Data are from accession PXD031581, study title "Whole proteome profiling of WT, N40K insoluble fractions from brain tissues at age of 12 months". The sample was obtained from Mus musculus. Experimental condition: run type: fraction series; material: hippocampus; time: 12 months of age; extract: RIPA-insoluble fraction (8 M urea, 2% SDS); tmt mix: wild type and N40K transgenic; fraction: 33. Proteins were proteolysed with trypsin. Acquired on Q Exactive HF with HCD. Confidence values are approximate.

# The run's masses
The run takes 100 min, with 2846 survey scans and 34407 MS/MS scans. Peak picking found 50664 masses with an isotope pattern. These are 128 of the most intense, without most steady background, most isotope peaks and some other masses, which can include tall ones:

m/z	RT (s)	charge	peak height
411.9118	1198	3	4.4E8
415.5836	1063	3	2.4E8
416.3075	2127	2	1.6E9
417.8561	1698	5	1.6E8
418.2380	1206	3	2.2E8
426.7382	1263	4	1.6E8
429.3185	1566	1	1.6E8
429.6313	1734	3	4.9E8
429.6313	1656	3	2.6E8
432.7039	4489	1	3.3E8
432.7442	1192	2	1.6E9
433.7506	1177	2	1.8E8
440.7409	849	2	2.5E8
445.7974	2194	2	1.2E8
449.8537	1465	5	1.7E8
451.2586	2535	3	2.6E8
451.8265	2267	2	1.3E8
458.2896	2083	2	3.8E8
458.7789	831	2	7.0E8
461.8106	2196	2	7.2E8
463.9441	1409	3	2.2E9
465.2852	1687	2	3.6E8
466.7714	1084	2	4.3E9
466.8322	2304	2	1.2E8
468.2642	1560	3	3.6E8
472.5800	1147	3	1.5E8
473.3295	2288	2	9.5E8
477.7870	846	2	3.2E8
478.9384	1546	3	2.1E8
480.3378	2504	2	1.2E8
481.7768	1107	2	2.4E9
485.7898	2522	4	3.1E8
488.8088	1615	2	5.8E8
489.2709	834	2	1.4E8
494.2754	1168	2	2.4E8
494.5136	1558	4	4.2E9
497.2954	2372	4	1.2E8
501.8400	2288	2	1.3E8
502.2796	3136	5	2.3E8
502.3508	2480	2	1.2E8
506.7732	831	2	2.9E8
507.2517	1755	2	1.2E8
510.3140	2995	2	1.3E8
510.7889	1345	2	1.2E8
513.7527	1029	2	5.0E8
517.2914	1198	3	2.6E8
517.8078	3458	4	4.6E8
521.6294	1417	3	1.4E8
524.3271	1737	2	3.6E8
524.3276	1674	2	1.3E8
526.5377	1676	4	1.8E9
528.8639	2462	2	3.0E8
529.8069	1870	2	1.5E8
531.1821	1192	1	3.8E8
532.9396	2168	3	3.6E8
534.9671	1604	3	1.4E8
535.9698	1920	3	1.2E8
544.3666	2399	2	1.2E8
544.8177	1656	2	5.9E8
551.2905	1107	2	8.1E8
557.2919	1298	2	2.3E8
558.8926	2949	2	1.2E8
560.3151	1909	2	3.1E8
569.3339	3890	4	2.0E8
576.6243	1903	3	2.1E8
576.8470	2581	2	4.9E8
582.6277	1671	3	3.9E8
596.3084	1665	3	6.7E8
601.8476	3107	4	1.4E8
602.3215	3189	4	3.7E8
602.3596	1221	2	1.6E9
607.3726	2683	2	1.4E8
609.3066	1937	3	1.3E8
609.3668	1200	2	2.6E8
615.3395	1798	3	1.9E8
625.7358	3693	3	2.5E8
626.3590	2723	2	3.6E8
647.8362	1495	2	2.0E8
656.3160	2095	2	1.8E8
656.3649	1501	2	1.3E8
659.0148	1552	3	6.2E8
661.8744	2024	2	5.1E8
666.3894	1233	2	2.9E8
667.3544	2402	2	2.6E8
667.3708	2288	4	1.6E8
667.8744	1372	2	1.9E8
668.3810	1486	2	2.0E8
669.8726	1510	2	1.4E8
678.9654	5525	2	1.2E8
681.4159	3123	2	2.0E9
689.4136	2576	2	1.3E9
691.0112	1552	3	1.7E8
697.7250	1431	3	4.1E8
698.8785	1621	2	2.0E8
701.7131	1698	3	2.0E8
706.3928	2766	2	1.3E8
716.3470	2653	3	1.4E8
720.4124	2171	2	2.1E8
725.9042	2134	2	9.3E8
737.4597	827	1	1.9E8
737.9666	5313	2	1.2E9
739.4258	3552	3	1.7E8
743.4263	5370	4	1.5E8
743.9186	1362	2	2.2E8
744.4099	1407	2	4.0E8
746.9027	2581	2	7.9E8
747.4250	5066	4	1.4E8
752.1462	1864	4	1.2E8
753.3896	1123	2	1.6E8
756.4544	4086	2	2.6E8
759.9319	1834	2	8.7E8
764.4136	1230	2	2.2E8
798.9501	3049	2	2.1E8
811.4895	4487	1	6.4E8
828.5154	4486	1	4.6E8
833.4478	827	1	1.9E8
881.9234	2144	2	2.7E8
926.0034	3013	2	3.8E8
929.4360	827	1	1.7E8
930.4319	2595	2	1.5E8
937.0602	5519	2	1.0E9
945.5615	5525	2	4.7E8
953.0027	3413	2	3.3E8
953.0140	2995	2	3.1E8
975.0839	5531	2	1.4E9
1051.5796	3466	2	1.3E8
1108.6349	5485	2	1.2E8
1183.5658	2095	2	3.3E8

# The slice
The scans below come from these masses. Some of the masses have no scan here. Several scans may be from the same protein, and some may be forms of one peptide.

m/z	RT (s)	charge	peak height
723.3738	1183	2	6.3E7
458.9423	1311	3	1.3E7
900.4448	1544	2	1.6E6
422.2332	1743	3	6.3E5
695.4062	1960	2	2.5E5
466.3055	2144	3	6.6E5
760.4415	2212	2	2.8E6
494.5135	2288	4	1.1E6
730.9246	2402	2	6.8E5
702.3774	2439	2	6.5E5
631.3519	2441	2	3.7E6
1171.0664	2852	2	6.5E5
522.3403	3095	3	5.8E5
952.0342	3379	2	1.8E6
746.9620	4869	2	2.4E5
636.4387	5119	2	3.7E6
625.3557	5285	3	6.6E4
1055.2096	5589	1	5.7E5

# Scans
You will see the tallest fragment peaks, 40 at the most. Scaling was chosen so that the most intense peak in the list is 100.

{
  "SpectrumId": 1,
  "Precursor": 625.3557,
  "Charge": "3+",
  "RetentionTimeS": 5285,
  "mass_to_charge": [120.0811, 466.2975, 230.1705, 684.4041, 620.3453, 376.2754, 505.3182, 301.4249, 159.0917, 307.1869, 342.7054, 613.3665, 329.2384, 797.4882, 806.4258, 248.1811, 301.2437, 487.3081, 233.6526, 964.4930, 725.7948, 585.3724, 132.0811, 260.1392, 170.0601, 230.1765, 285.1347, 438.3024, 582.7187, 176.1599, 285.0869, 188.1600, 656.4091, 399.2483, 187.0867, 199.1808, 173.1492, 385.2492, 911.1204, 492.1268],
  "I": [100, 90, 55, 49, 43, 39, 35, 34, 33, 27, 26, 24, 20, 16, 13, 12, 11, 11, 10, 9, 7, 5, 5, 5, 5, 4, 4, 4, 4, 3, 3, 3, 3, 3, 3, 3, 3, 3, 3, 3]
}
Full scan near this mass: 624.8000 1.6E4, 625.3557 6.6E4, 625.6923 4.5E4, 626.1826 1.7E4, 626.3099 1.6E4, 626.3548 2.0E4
Potential peptides:
* (+229.16)-VHFALLGTWDEK(+229.16) | 0.99
Source protein: Oxysterol-binding protein 1 (Osbp, Q3B7Z2)
Annotated peaks: 120.0811 [imm. F], 466.2975 [b2+], 230.1705 [cleaved tag], 684.4041 [b4+], 620.3453 [y3+], 376.2754 [y1+], 505.3182 [y2+], 159.0917 [imm. W], 307.1869 [b3++], 342.7054 [b4++], 613.3665 [b3+], 329.2384 [b1+], 797.4882 [b5+], 806.4258 [y4+], 301.2437 [a1+], 487.3081 [y2-H2O+], 233.6526 [b2++], 964.4930 [y6+], 585.3724 [a3+], 285.1347 [int. HF], 438.3024 [a2+], 656.4091 [a4+], 399.2483 [b5++]

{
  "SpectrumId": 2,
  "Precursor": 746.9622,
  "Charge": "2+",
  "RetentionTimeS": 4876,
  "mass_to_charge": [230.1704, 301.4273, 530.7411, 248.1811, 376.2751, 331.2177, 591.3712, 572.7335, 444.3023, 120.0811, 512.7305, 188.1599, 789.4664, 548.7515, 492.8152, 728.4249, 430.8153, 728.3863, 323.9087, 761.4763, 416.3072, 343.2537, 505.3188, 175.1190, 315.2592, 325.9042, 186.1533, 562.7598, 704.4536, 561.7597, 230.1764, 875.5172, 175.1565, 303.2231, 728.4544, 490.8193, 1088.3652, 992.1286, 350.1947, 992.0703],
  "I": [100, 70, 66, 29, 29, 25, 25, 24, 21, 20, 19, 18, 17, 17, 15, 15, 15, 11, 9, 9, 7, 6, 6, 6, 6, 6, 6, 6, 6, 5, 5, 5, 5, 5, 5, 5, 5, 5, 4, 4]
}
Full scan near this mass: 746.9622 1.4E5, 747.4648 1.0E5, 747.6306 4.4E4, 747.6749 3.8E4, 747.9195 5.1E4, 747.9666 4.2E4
Potential peptides:
* (+229.16)-TLFIGNLEK(+229.16) | 0.99
Source protein: Msx2-interacting protein (Spen, Q62504)
Annotated peaks: 230.1704 [cleaved tag], 376.2751 [y1+], 331.2177 [b1+], 591.3712 [b3+], 444.3023 [b2+], 120.0811 [imm. F], 789.4664 [y5+], 761.4763 [b5+], 416.3072 [a2+], 505.3188 [y2+], 704.4536 [b4+], 875.5172 [b6+], 303.2231 [a1+]

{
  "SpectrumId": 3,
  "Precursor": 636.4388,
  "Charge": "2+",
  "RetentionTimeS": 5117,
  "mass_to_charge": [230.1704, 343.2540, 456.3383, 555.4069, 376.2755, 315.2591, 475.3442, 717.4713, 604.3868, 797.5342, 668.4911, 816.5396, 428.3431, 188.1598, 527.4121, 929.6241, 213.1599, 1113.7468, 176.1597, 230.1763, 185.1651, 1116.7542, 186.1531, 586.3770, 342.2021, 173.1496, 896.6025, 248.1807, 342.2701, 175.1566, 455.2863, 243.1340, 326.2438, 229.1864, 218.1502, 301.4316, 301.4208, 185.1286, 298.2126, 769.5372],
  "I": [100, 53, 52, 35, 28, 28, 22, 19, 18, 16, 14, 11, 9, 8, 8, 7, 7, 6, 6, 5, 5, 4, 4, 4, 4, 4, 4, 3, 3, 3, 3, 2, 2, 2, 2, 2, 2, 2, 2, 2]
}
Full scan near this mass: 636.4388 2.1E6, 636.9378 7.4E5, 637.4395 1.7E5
Potential peptides:
* (+229.16)-LLVIEVK(+229.16) | 0.99
Source protein: Dendrin (Ddn, Q80TS7)
Annotated peaks: 230.1704 [cleaved tag], 343.2540 [b1+], 456.3383 [b2+], 555.4069 [b3+], 376.2755 [y1+], 315.2591 [a1+], 475.3442 [y2+], 717.4713 [y4+], 604.3868 [y3+], 797.5342 [b5+], 668.4911 [b4+], 816.5396 [y5+], 428.3431 [a2+], 527.4121 [a3+], 929.6241 [y6+], 213.1599 [int. LV], 185.1651 [int. LV-CO], 586.3770 [y3-H2O+], 342.2021 [int. VIE], 896.6025 [b6+], 455.2863 [int. LVIE], 243.1340 [int. IE], 326.2438 [int. LVI], 769.5372 [a5+]

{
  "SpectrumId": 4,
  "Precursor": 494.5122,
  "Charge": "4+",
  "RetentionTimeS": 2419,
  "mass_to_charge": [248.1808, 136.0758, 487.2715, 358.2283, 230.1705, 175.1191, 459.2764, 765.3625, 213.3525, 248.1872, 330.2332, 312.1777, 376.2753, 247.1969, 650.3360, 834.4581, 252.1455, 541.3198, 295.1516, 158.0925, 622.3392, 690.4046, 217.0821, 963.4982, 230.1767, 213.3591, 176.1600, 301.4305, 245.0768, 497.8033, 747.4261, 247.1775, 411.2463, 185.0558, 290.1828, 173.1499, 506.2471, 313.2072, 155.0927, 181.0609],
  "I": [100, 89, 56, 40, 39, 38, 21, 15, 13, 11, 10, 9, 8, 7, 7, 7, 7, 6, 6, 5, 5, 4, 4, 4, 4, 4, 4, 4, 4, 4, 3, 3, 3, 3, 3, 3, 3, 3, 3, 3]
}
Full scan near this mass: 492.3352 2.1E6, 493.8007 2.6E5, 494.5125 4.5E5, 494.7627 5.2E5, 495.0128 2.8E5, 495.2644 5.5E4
Potential peptides: none found

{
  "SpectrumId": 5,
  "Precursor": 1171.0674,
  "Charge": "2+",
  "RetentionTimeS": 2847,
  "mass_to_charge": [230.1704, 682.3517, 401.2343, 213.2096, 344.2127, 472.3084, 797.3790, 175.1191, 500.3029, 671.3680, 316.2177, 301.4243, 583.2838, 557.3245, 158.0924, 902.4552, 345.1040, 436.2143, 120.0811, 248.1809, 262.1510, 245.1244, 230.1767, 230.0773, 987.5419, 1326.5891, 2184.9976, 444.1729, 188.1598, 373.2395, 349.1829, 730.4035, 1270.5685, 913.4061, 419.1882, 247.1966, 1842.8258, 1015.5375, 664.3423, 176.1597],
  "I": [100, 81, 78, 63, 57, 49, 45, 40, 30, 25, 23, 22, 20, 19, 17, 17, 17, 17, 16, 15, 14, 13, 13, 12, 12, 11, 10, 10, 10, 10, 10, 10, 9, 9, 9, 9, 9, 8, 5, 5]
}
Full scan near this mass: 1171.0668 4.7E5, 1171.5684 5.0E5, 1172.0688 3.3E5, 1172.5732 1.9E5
Potential peptides:
* (+229.16)-NGVGNSSGLGGSVNDDVFSSSR | 0.99
Source protein: Desmoplakin (Dsp, E9Q557)
Annotated peaks: 230.1704 [cleaved tag], 682.3517 [y6+], 401.2343 [b2+], 344.2127 [b1+], 472.3084 [a3+], 797.3790 [y7+], 175.1191 [y1+], 500.3029 [b3+], 671.3680 [b5+], 316.2177 [a1+], 583.2838 [y5+], 557.3245 [b4+], 158.0924 [y1-NH3+], 902.4552 [b8+], 345.1040 [int. NDD], 436.2143 [y4+], 120.0811 [imm. F], 262.1510 [y2+], 245.1244 [y2-NH3+], 230.0773 [int. ND], 987.5419 [a9+], 1326.5891 [y13+], 444.1729 [int. VNDD], 373.2395 [a2+], 349.1829 [y3+], 419.1882 [y4-NH3+], 1015.5375 [b9+], 664.3423 [y6-H2O+]

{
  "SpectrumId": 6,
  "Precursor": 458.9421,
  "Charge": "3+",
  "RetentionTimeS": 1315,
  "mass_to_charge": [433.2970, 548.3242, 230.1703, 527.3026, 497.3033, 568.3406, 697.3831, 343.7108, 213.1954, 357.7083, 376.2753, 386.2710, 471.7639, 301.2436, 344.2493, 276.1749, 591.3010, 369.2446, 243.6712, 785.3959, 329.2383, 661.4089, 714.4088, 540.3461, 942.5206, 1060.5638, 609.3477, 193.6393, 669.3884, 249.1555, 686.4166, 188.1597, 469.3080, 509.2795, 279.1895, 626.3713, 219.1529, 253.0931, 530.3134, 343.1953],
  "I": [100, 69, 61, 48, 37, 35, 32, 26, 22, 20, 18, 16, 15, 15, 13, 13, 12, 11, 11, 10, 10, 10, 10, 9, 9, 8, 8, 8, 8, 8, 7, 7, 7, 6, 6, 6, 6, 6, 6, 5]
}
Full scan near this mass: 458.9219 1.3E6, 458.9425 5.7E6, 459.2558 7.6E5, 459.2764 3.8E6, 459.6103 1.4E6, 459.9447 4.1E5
Potential peptides:
* (+229.16)-RQAELDGK(+229.16) | 0.99
Source protein: Desmoplakin (Dsp, E9Q557)
Annotated peaks: 433.2970 [y2+], 548.3242 [y3+], 230.1703 [cleaved tag], 497.3033 [b2-NH3+], 568.3406 [b3-NH3+], 697.3831 [b4-NH3+], 357.7083 [b4++], 376.2753 [y1+], 386.2710 [b1+], 471.7639 [b6++], 661.4089 [y4+], 714.4088 [b4+], 942.5206 [b6+], 193.6393 [b1++], 249.1555 [b2-NH3++], 686.4166 [a4+], 530.3134 [y3-H2O+]

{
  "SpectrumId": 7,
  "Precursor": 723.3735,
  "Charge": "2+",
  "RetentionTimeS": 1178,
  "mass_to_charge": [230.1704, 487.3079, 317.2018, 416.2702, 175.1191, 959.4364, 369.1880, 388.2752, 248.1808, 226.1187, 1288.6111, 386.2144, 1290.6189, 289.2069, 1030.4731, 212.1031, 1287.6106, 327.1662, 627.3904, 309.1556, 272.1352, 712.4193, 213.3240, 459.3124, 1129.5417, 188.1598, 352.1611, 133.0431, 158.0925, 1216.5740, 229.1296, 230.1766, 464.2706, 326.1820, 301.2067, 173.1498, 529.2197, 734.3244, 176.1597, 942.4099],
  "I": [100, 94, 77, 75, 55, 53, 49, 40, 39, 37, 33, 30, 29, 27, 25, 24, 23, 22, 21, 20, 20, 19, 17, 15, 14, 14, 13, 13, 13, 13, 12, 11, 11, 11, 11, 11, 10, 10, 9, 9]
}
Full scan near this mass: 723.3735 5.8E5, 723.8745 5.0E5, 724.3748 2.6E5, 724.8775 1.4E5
Potential peptides:
* (+229.16)-SVAPQTSC(+57.02)PNR | 0.99
Source protein: Isoform 3 of Ankyrin repeat and sterile alpha motif domain-containing protein 1B (Anks1b, Q8BIZ1-3)
Annotated peaks: 230.1704 [cleaved tag], 487.3079 [b3+], 317.2018 [b1+], 416.2702 [b2+], 175.1191 [y1+], 959.4364 [y8+], 369.1880 [y3-NH3+], 388.2752 [a2+], 226.1187 [int. PQ], 386.2144 [y3+], 289.2069 [a1+], 1030.4731 [y9+], 212.1031 [int. PN], 327.1662 [int. PQT], 309.1556 [int. PQT-H2O], 272.1352 [y2-NH3+], 712.4193 [b5+], 459.3124 [a3+], 1129.5417 [y10+], 133.0431 [imm. C(cam)], 158.0925 [y1-NH3+], 529.2197 [y4-NH3+], 734.3244 [y6+], 942.4099 [y8-NH3+]

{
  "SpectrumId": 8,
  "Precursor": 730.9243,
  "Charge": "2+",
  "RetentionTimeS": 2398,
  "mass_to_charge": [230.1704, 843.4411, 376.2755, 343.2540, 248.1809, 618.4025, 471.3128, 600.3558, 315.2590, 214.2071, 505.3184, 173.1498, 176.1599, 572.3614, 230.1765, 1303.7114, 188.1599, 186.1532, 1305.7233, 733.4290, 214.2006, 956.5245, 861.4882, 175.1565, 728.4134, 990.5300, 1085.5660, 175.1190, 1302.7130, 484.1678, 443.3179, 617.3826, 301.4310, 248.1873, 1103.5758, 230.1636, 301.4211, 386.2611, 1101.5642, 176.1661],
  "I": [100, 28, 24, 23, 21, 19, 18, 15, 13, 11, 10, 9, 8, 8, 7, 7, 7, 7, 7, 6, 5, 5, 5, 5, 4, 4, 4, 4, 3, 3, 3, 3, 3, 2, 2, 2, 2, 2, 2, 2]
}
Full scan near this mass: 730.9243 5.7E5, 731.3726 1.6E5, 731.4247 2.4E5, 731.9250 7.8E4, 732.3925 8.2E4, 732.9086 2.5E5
Potential peptides:
* (+229.16)-LQEQDLEK(+229.16) | 0.99
Source protein: HAUS augmin-like complex subunit 4 (Haus4, Q8BFT2) (or a close relative)
Annotated peaks: 230.1704 [cleaved tag], 843.4411 [b5+], 376.2755 [y1+], 343.2540 [b1+], 618.4025 [y3+], 471.3128 [b2+], 600.3558 [b3+], 315.2590 [a1+], 505.3184 [y2+], 572.3614 [a3+], 733.4290 [y4+], 956.5245 [b6+], 861.4882 [y5+], 728.4134 [b4+], 990.5300 [y6+], 1085.5660 [b7+], 443.3179 [a2+], 1101.5642 [y7-NH3+]

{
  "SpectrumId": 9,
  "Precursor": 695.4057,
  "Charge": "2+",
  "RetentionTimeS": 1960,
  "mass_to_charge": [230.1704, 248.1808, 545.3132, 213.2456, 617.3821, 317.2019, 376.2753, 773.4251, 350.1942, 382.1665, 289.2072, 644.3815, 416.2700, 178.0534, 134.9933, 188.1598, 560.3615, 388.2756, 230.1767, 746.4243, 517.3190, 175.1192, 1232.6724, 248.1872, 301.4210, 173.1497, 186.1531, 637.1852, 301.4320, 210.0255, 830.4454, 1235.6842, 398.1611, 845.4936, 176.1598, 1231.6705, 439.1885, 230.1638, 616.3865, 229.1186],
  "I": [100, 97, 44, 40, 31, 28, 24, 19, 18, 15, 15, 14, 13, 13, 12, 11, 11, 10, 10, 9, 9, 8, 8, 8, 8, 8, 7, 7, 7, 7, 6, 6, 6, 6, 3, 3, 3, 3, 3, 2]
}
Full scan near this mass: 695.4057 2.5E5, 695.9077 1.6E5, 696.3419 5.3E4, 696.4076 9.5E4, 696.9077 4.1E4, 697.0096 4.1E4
Potential peptides:
* (+229.16)-SVEVEGPSK(+229.16) | 0.99
Source protein: ORC ubiquitin ligase 1 (Obi1, Q8K2Y0)
Annotated peaks: 230.1704 [cleaved tag], 545.3132 [b3+], 617.3821 [y4+], 317.2019 [b1+], 376.2753 [y1+], 773.4251 [b5+], 289.2072 [a1+], 644.3815 [b4+], 416.2700 [b2+], 560.3615 [y3+], 388.2756 [a2+], 746.4243 [y5+], 517.3190 [a3+], 830.4454 [b6+], 845.4936 [y6+], 616.3865 [a4+]

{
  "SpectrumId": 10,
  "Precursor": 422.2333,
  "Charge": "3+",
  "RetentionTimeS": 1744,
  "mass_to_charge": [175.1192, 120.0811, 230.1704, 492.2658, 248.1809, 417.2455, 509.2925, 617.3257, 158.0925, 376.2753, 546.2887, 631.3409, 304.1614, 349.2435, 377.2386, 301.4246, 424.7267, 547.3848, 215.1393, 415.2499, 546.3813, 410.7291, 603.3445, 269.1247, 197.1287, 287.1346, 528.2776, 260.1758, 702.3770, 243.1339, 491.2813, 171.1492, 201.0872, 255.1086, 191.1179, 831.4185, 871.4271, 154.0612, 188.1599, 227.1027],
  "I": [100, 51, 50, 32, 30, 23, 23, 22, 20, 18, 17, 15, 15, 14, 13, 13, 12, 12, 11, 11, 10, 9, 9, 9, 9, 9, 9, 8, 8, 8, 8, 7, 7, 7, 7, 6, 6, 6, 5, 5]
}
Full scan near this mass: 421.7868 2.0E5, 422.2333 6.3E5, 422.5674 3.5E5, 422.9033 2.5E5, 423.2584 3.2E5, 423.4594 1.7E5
Potential peptides:
* (+229.16)-FDRAELER | 0.99
Source protein: Galactose-3-O-sulfotransferase 3 (Gal3st3, P61315)
Annotated peaks: 175.1192 [y1+], 120.0811 [imm. F], 230.1704 [cleaved tag], 492.2658 [b2+], 417.2455 [y3+], 617.3257 [y5+], 158.0925 [y1-NH3+], 546.2887 [y4+], 631.3409 [b3-NH3+], 304.1614 [y2+], 349.2435 [a1+], 377.2386 [b1+], 424.7267 [b5++], 215.1393 [int. EL-CO], 287.1346 [y2-NH3+], 528.2776 [y4-H2O+], 702.3770 [b4-NH3+], 243.1339 [int. EL], 201.0872 [int. AE], 831.4185 [b5-NH3+], 871.4271 [y7-NH3+]

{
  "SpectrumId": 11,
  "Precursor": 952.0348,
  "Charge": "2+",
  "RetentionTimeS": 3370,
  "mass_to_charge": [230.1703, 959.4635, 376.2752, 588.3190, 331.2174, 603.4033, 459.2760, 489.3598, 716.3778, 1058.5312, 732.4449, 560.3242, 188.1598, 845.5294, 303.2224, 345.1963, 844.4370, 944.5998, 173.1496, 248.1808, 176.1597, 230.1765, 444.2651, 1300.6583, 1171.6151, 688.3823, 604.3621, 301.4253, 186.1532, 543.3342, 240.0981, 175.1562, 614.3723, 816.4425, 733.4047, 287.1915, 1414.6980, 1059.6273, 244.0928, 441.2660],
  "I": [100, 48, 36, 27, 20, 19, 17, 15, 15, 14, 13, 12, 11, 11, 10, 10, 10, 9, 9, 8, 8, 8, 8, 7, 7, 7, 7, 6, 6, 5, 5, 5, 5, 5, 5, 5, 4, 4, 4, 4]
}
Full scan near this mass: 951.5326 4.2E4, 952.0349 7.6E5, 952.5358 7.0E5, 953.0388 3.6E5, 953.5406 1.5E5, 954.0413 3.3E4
Potential peptides:
* (+229.16)-TQEQQDVLENLK(+229.16) | 0.99
Source protein: Huntingtin-interacting protein 1 (Hip1, Q8VD75)
Annotated peaks: 230.1703 [cleaved tag], 959.4635 [b6+], 376.2752 [y1+], 588.3190 [b3+], 331.2174 [b1+], 603.4033 [y3+], 459.2760 [b2+], 489.3598 [y2+], 716.3778 [b4+], 1058.5312 [b7+], 732.4449 [y4+], 560.3242 [a3+], 845.5294 [y5+], 303.2224 [a1+], 844.4370 [b5+], 944.5998 [y6+], 1300.6583 [b9+], 1171.6151 [b8+], 688.3823 [a4+], 816.4425 [a5+], 1414.6980 [b10+], 1059.6273 [y7+], 244.0928 [int. QD], 441.2660 [b2-H2O+]

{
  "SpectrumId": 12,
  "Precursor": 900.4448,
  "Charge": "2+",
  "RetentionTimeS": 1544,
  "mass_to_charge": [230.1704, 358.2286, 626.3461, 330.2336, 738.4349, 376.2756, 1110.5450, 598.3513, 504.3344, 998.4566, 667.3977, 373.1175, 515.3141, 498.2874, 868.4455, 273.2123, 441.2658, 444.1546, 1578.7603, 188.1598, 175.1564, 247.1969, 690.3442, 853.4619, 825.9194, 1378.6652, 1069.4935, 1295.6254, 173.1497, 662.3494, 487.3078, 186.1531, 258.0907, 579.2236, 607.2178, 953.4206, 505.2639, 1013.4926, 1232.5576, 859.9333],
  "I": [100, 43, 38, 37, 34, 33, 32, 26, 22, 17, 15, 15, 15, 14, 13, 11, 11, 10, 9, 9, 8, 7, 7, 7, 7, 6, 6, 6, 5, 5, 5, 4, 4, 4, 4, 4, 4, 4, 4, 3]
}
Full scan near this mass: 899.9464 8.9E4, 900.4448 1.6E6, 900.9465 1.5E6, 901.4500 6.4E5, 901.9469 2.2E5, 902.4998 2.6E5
Potential peptides:
* (+229.16)-QM(+15.99)GQPC(+57.02)DAYQK(+229.16) | 0.99
Source protein: Desmoplakin (Dsp, E9Q557)
Annotated peaks: 230.1704 [cleaved tag], 358.2286 [b1+], 626.3461 [b4-CH4SO+], 330.2336 [a1+], 738.4349 [y4+], 376.2756 [y1+], 1110.5450 [y7+], 504.3344 [y2+], 998.4566 [b7-CH4SO+], 667.3977 [y3+], 373.1175 [int. PC(+57.02)D], 498.2874 [b3-CH4SO+], 868.4455 [prec-CH4SO++], 441.2658 [b2-CH4SO+], 444.1546 [int. PC(+57.02)DA], 690.3442 [b4+], 853.4619 [y5+], 1378.6652 [y10-CH4SO+], 1069.4935 [b8-CH4SO+], 1295.6254 [y9+], 662.3494 [a4+], 487.3078 [y2-NH3+], 258.0907 [int. PC(+57.02)], 607.2178 [int. PC(+57.02)DAY], 505.2639 [b2+], 1013.4926 [y6+], 1232.5576 [b9-CH4SO+]

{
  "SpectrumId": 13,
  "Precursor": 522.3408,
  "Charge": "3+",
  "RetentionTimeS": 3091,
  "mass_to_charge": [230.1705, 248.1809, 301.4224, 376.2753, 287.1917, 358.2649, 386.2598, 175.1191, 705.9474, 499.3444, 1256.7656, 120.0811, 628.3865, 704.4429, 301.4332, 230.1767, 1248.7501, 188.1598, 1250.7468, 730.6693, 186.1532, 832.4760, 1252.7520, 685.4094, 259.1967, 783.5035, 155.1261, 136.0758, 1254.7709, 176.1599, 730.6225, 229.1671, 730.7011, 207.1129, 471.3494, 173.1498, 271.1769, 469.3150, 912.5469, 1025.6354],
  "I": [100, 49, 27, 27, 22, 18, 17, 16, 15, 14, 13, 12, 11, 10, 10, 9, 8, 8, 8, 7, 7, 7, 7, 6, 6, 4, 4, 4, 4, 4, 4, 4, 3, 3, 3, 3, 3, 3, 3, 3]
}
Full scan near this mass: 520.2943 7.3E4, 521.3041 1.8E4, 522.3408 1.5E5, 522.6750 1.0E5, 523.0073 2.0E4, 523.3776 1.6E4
Potential peptides:
* (+229.16)-GVLEGFK(+229.16)K(+229.16) | 0.99
Source protein: Transforming acidic coiled-coil-containing protein 1 (Tacc1, Q6Y685)
Annotated peaks: 230.1705 [cleaved tag], 376.2753 [y1+], 287.1917 [b1+], 358.2649 [a2+], 386.2598 [b2+], 499.3444 [b3+], 120.0811 [imm. F], 628.3865 [b4+], 832.4760 [b6+], 685.4094 [b5+], 259.1967 [a1+], 471.3494 [a3+], 469.3150 [y4++]

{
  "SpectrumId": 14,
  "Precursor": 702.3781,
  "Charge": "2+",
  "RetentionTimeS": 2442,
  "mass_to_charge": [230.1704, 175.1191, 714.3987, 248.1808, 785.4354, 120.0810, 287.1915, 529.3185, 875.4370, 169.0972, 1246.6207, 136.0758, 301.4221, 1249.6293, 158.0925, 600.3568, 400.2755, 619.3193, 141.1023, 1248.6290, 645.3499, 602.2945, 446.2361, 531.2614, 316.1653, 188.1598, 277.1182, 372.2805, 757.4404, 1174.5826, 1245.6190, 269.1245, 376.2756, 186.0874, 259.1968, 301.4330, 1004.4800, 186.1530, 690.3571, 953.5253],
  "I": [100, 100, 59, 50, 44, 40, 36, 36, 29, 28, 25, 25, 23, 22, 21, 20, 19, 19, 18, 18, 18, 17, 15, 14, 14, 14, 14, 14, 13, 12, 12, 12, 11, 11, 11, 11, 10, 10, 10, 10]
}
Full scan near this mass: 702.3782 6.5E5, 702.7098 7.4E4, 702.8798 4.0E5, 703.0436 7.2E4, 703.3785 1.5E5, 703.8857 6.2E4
Potential peptides:
* (+229.16)-GLEANAPAFER | 0.99
Source protein: Synaptojanin-2 (Synj2, Q9D2G5)
Annotated peaks: 230.1704 [cleaved tag], 175.1191 [y1+], 714.3987 [b5+], 785.4354 [b6+], 120.0810 [imm. F], 287.1915 [b1+], 529.3185 [b3+], 875.4370 [y8+], 169.0972 [int. AP], 158.0925 [y1-NH3+], 600.3568 [b4+], 400.2755 [b2+], 619.3193 [y5+], 141.1023 [int. AP-CO], 602.2945 [y5-NH3+], 316.1653 [int. PAF], 277.1182 [int. FE], 372.2805 [a2+], 757.4404 [a6+], 186.0874 [int. AN], 259.1968 [a1+], 1004.4800 [y9+], 690.3571 [y6+], 953.5253 [b8+]

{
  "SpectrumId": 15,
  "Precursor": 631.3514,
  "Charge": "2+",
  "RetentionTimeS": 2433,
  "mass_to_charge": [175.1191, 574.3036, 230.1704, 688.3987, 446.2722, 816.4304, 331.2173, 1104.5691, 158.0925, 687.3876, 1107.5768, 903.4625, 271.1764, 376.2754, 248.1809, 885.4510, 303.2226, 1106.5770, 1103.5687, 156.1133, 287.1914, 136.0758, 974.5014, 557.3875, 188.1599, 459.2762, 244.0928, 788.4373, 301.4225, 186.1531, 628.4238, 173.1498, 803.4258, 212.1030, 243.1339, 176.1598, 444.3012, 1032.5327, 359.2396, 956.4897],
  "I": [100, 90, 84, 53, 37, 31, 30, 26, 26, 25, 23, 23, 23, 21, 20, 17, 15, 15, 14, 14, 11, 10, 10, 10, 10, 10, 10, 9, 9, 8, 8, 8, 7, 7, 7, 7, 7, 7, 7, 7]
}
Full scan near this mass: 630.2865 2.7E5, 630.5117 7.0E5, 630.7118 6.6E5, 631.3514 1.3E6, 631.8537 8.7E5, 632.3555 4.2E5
Potential peptides:
* (+229.16)-TQDLESALR | 0.99
Source protein: Leucine zipper putative tumor suppressor 1 (Lzts1, P60853)
Annotated peaks: 175.1191 [y1+], 574.3036 [b3+], 230.1704 [cleaved tag], 688.3987 [y6+], 446.2722 [y4+], 816.4304 [b5+], 331.2173 [b1+], 158.0925 [y1-NH3+], 687.3876 [b4+], 903.4625 [b6+], 271.1764 [y2-NH3+], 885.4510 [b6-H2O+], 303.2226 [a1+], 974.5014 [b7+], 459.2762 [b2+], 244.0928 [int. QD], 788.4373 [a5+], 803.4258 [y7+], 243.1339 [int. LE], 359.2396 [y3+], 956.4897 [b7-H2O+]

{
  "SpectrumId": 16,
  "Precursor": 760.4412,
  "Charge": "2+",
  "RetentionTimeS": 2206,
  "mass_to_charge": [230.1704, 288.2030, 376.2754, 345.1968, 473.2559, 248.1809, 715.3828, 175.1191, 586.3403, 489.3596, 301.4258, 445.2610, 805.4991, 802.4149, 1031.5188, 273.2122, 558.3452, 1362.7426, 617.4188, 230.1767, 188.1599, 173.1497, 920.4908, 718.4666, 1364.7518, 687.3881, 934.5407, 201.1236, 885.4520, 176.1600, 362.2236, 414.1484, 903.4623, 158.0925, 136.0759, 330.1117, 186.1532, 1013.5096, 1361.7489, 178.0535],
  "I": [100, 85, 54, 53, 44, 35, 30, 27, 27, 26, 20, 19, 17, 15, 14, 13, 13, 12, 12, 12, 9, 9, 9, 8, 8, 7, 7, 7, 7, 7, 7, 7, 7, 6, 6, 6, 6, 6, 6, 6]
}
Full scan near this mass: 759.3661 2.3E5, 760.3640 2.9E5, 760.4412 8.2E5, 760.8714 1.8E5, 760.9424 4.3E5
Potential peptides:
* (+229.16)-DQLESTQIK(+229.16) | 0.99
Source protein: Huntingtin-interacting protein 1 (Hip1, Q8VD75)
Annotated peaks: 230.1704 [cleaved tag], 376.2754 [y1+], 345.1968 [b1+], 473.2559 [b2+], 715.3828 [b4+], 586.3403 [b3+], 489.3596 [y2+], 445.2610 [a2+], 805.4991 [y5+], 802.4149 [b5+], 1031.5188 [b7+], 558.3452 [a3+], 617.4188 [y3+], 718.4666 [y4+], 687.3881 [a4+], 934.5407 [y6+], 885.4520 [b6-H2O+], 903.4623 [b6+], 1013.5096 [b7-H2O+]

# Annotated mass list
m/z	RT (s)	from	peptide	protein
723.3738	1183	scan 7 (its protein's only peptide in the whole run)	(+229.16)-SVAPQTSC(+57.02)PNR	Anks1b (rests on one peptide)
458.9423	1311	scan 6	(+229.16)-RQAELDGK(+229.16)	Dsp
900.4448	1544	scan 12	(+229.16)-QM(+15.99)GQPC(+57.02)DAYQK(+229.16)	Dsp
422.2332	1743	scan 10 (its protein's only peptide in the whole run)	(+229.16)-FDRAELER	Gal3st3 (rests on one peptide)
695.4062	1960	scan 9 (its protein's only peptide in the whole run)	(+229.16)-SVEVEGPSK(+229.16)	Obi1 (rests on one peptide)
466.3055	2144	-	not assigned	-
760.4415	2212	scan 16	(+229.16)-DQLESTQIK(+229.16)	Hip1
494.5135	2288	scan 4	not assigned	-
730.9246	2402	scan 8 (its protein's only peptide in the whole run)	(+229.16)-LQEQDLEK(+229.16)	Haus4 (or a close relative) (rests on one peptide)
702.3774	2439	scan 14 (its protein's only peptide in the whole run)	(+229.16)-GLEANAPAFER	Synj2 (rests on one peptide)
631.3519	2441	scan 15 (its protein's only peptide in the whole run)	(+229.16)-TQDLESALR	Lzts1 (rests on one peptide)
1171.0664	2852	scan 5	(+229.16)-NGVGNSSGLGGSVNDDVFSSSR	Dsp
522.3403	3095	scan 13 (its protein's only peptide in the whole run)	(+229.16)-GVLEGFK(+229.16)K(+229.16)	Tacc1 (rests on one peptide)
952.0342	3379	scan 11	(+229.16)-TQEQQDVLENLK(+229.16)	Hip1
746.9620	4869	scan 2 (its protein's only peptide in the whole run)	(+229.16)-TLFIGNLEK(+229.16)	Spen (rests on one peptide)
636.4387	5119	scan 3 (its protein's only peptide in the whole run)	(+229.16)-LLVIEVK(+229.16)	Ddn (rests on one peptide)
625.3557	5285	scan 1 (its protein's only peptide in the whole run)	(+229.16)-VHFALLGTWDEK(+229.16)	Osbp (rests on one peptide)
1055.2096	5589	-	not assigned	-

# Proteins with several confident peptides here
- Scans 5, 6 and 12: 3 peptides of Desmoplakin (Dsp, E9Q557). These scans cover residues 142-152, 1096-1103 and 2577-2598 of its 2883 residues.
- Scans 11 and 16: 2 peptides of Huntingtin-interacting protein 1 (Hip1, Q8VD75). These scans cover residues 520-531 and 588-596 of its 1029 residues.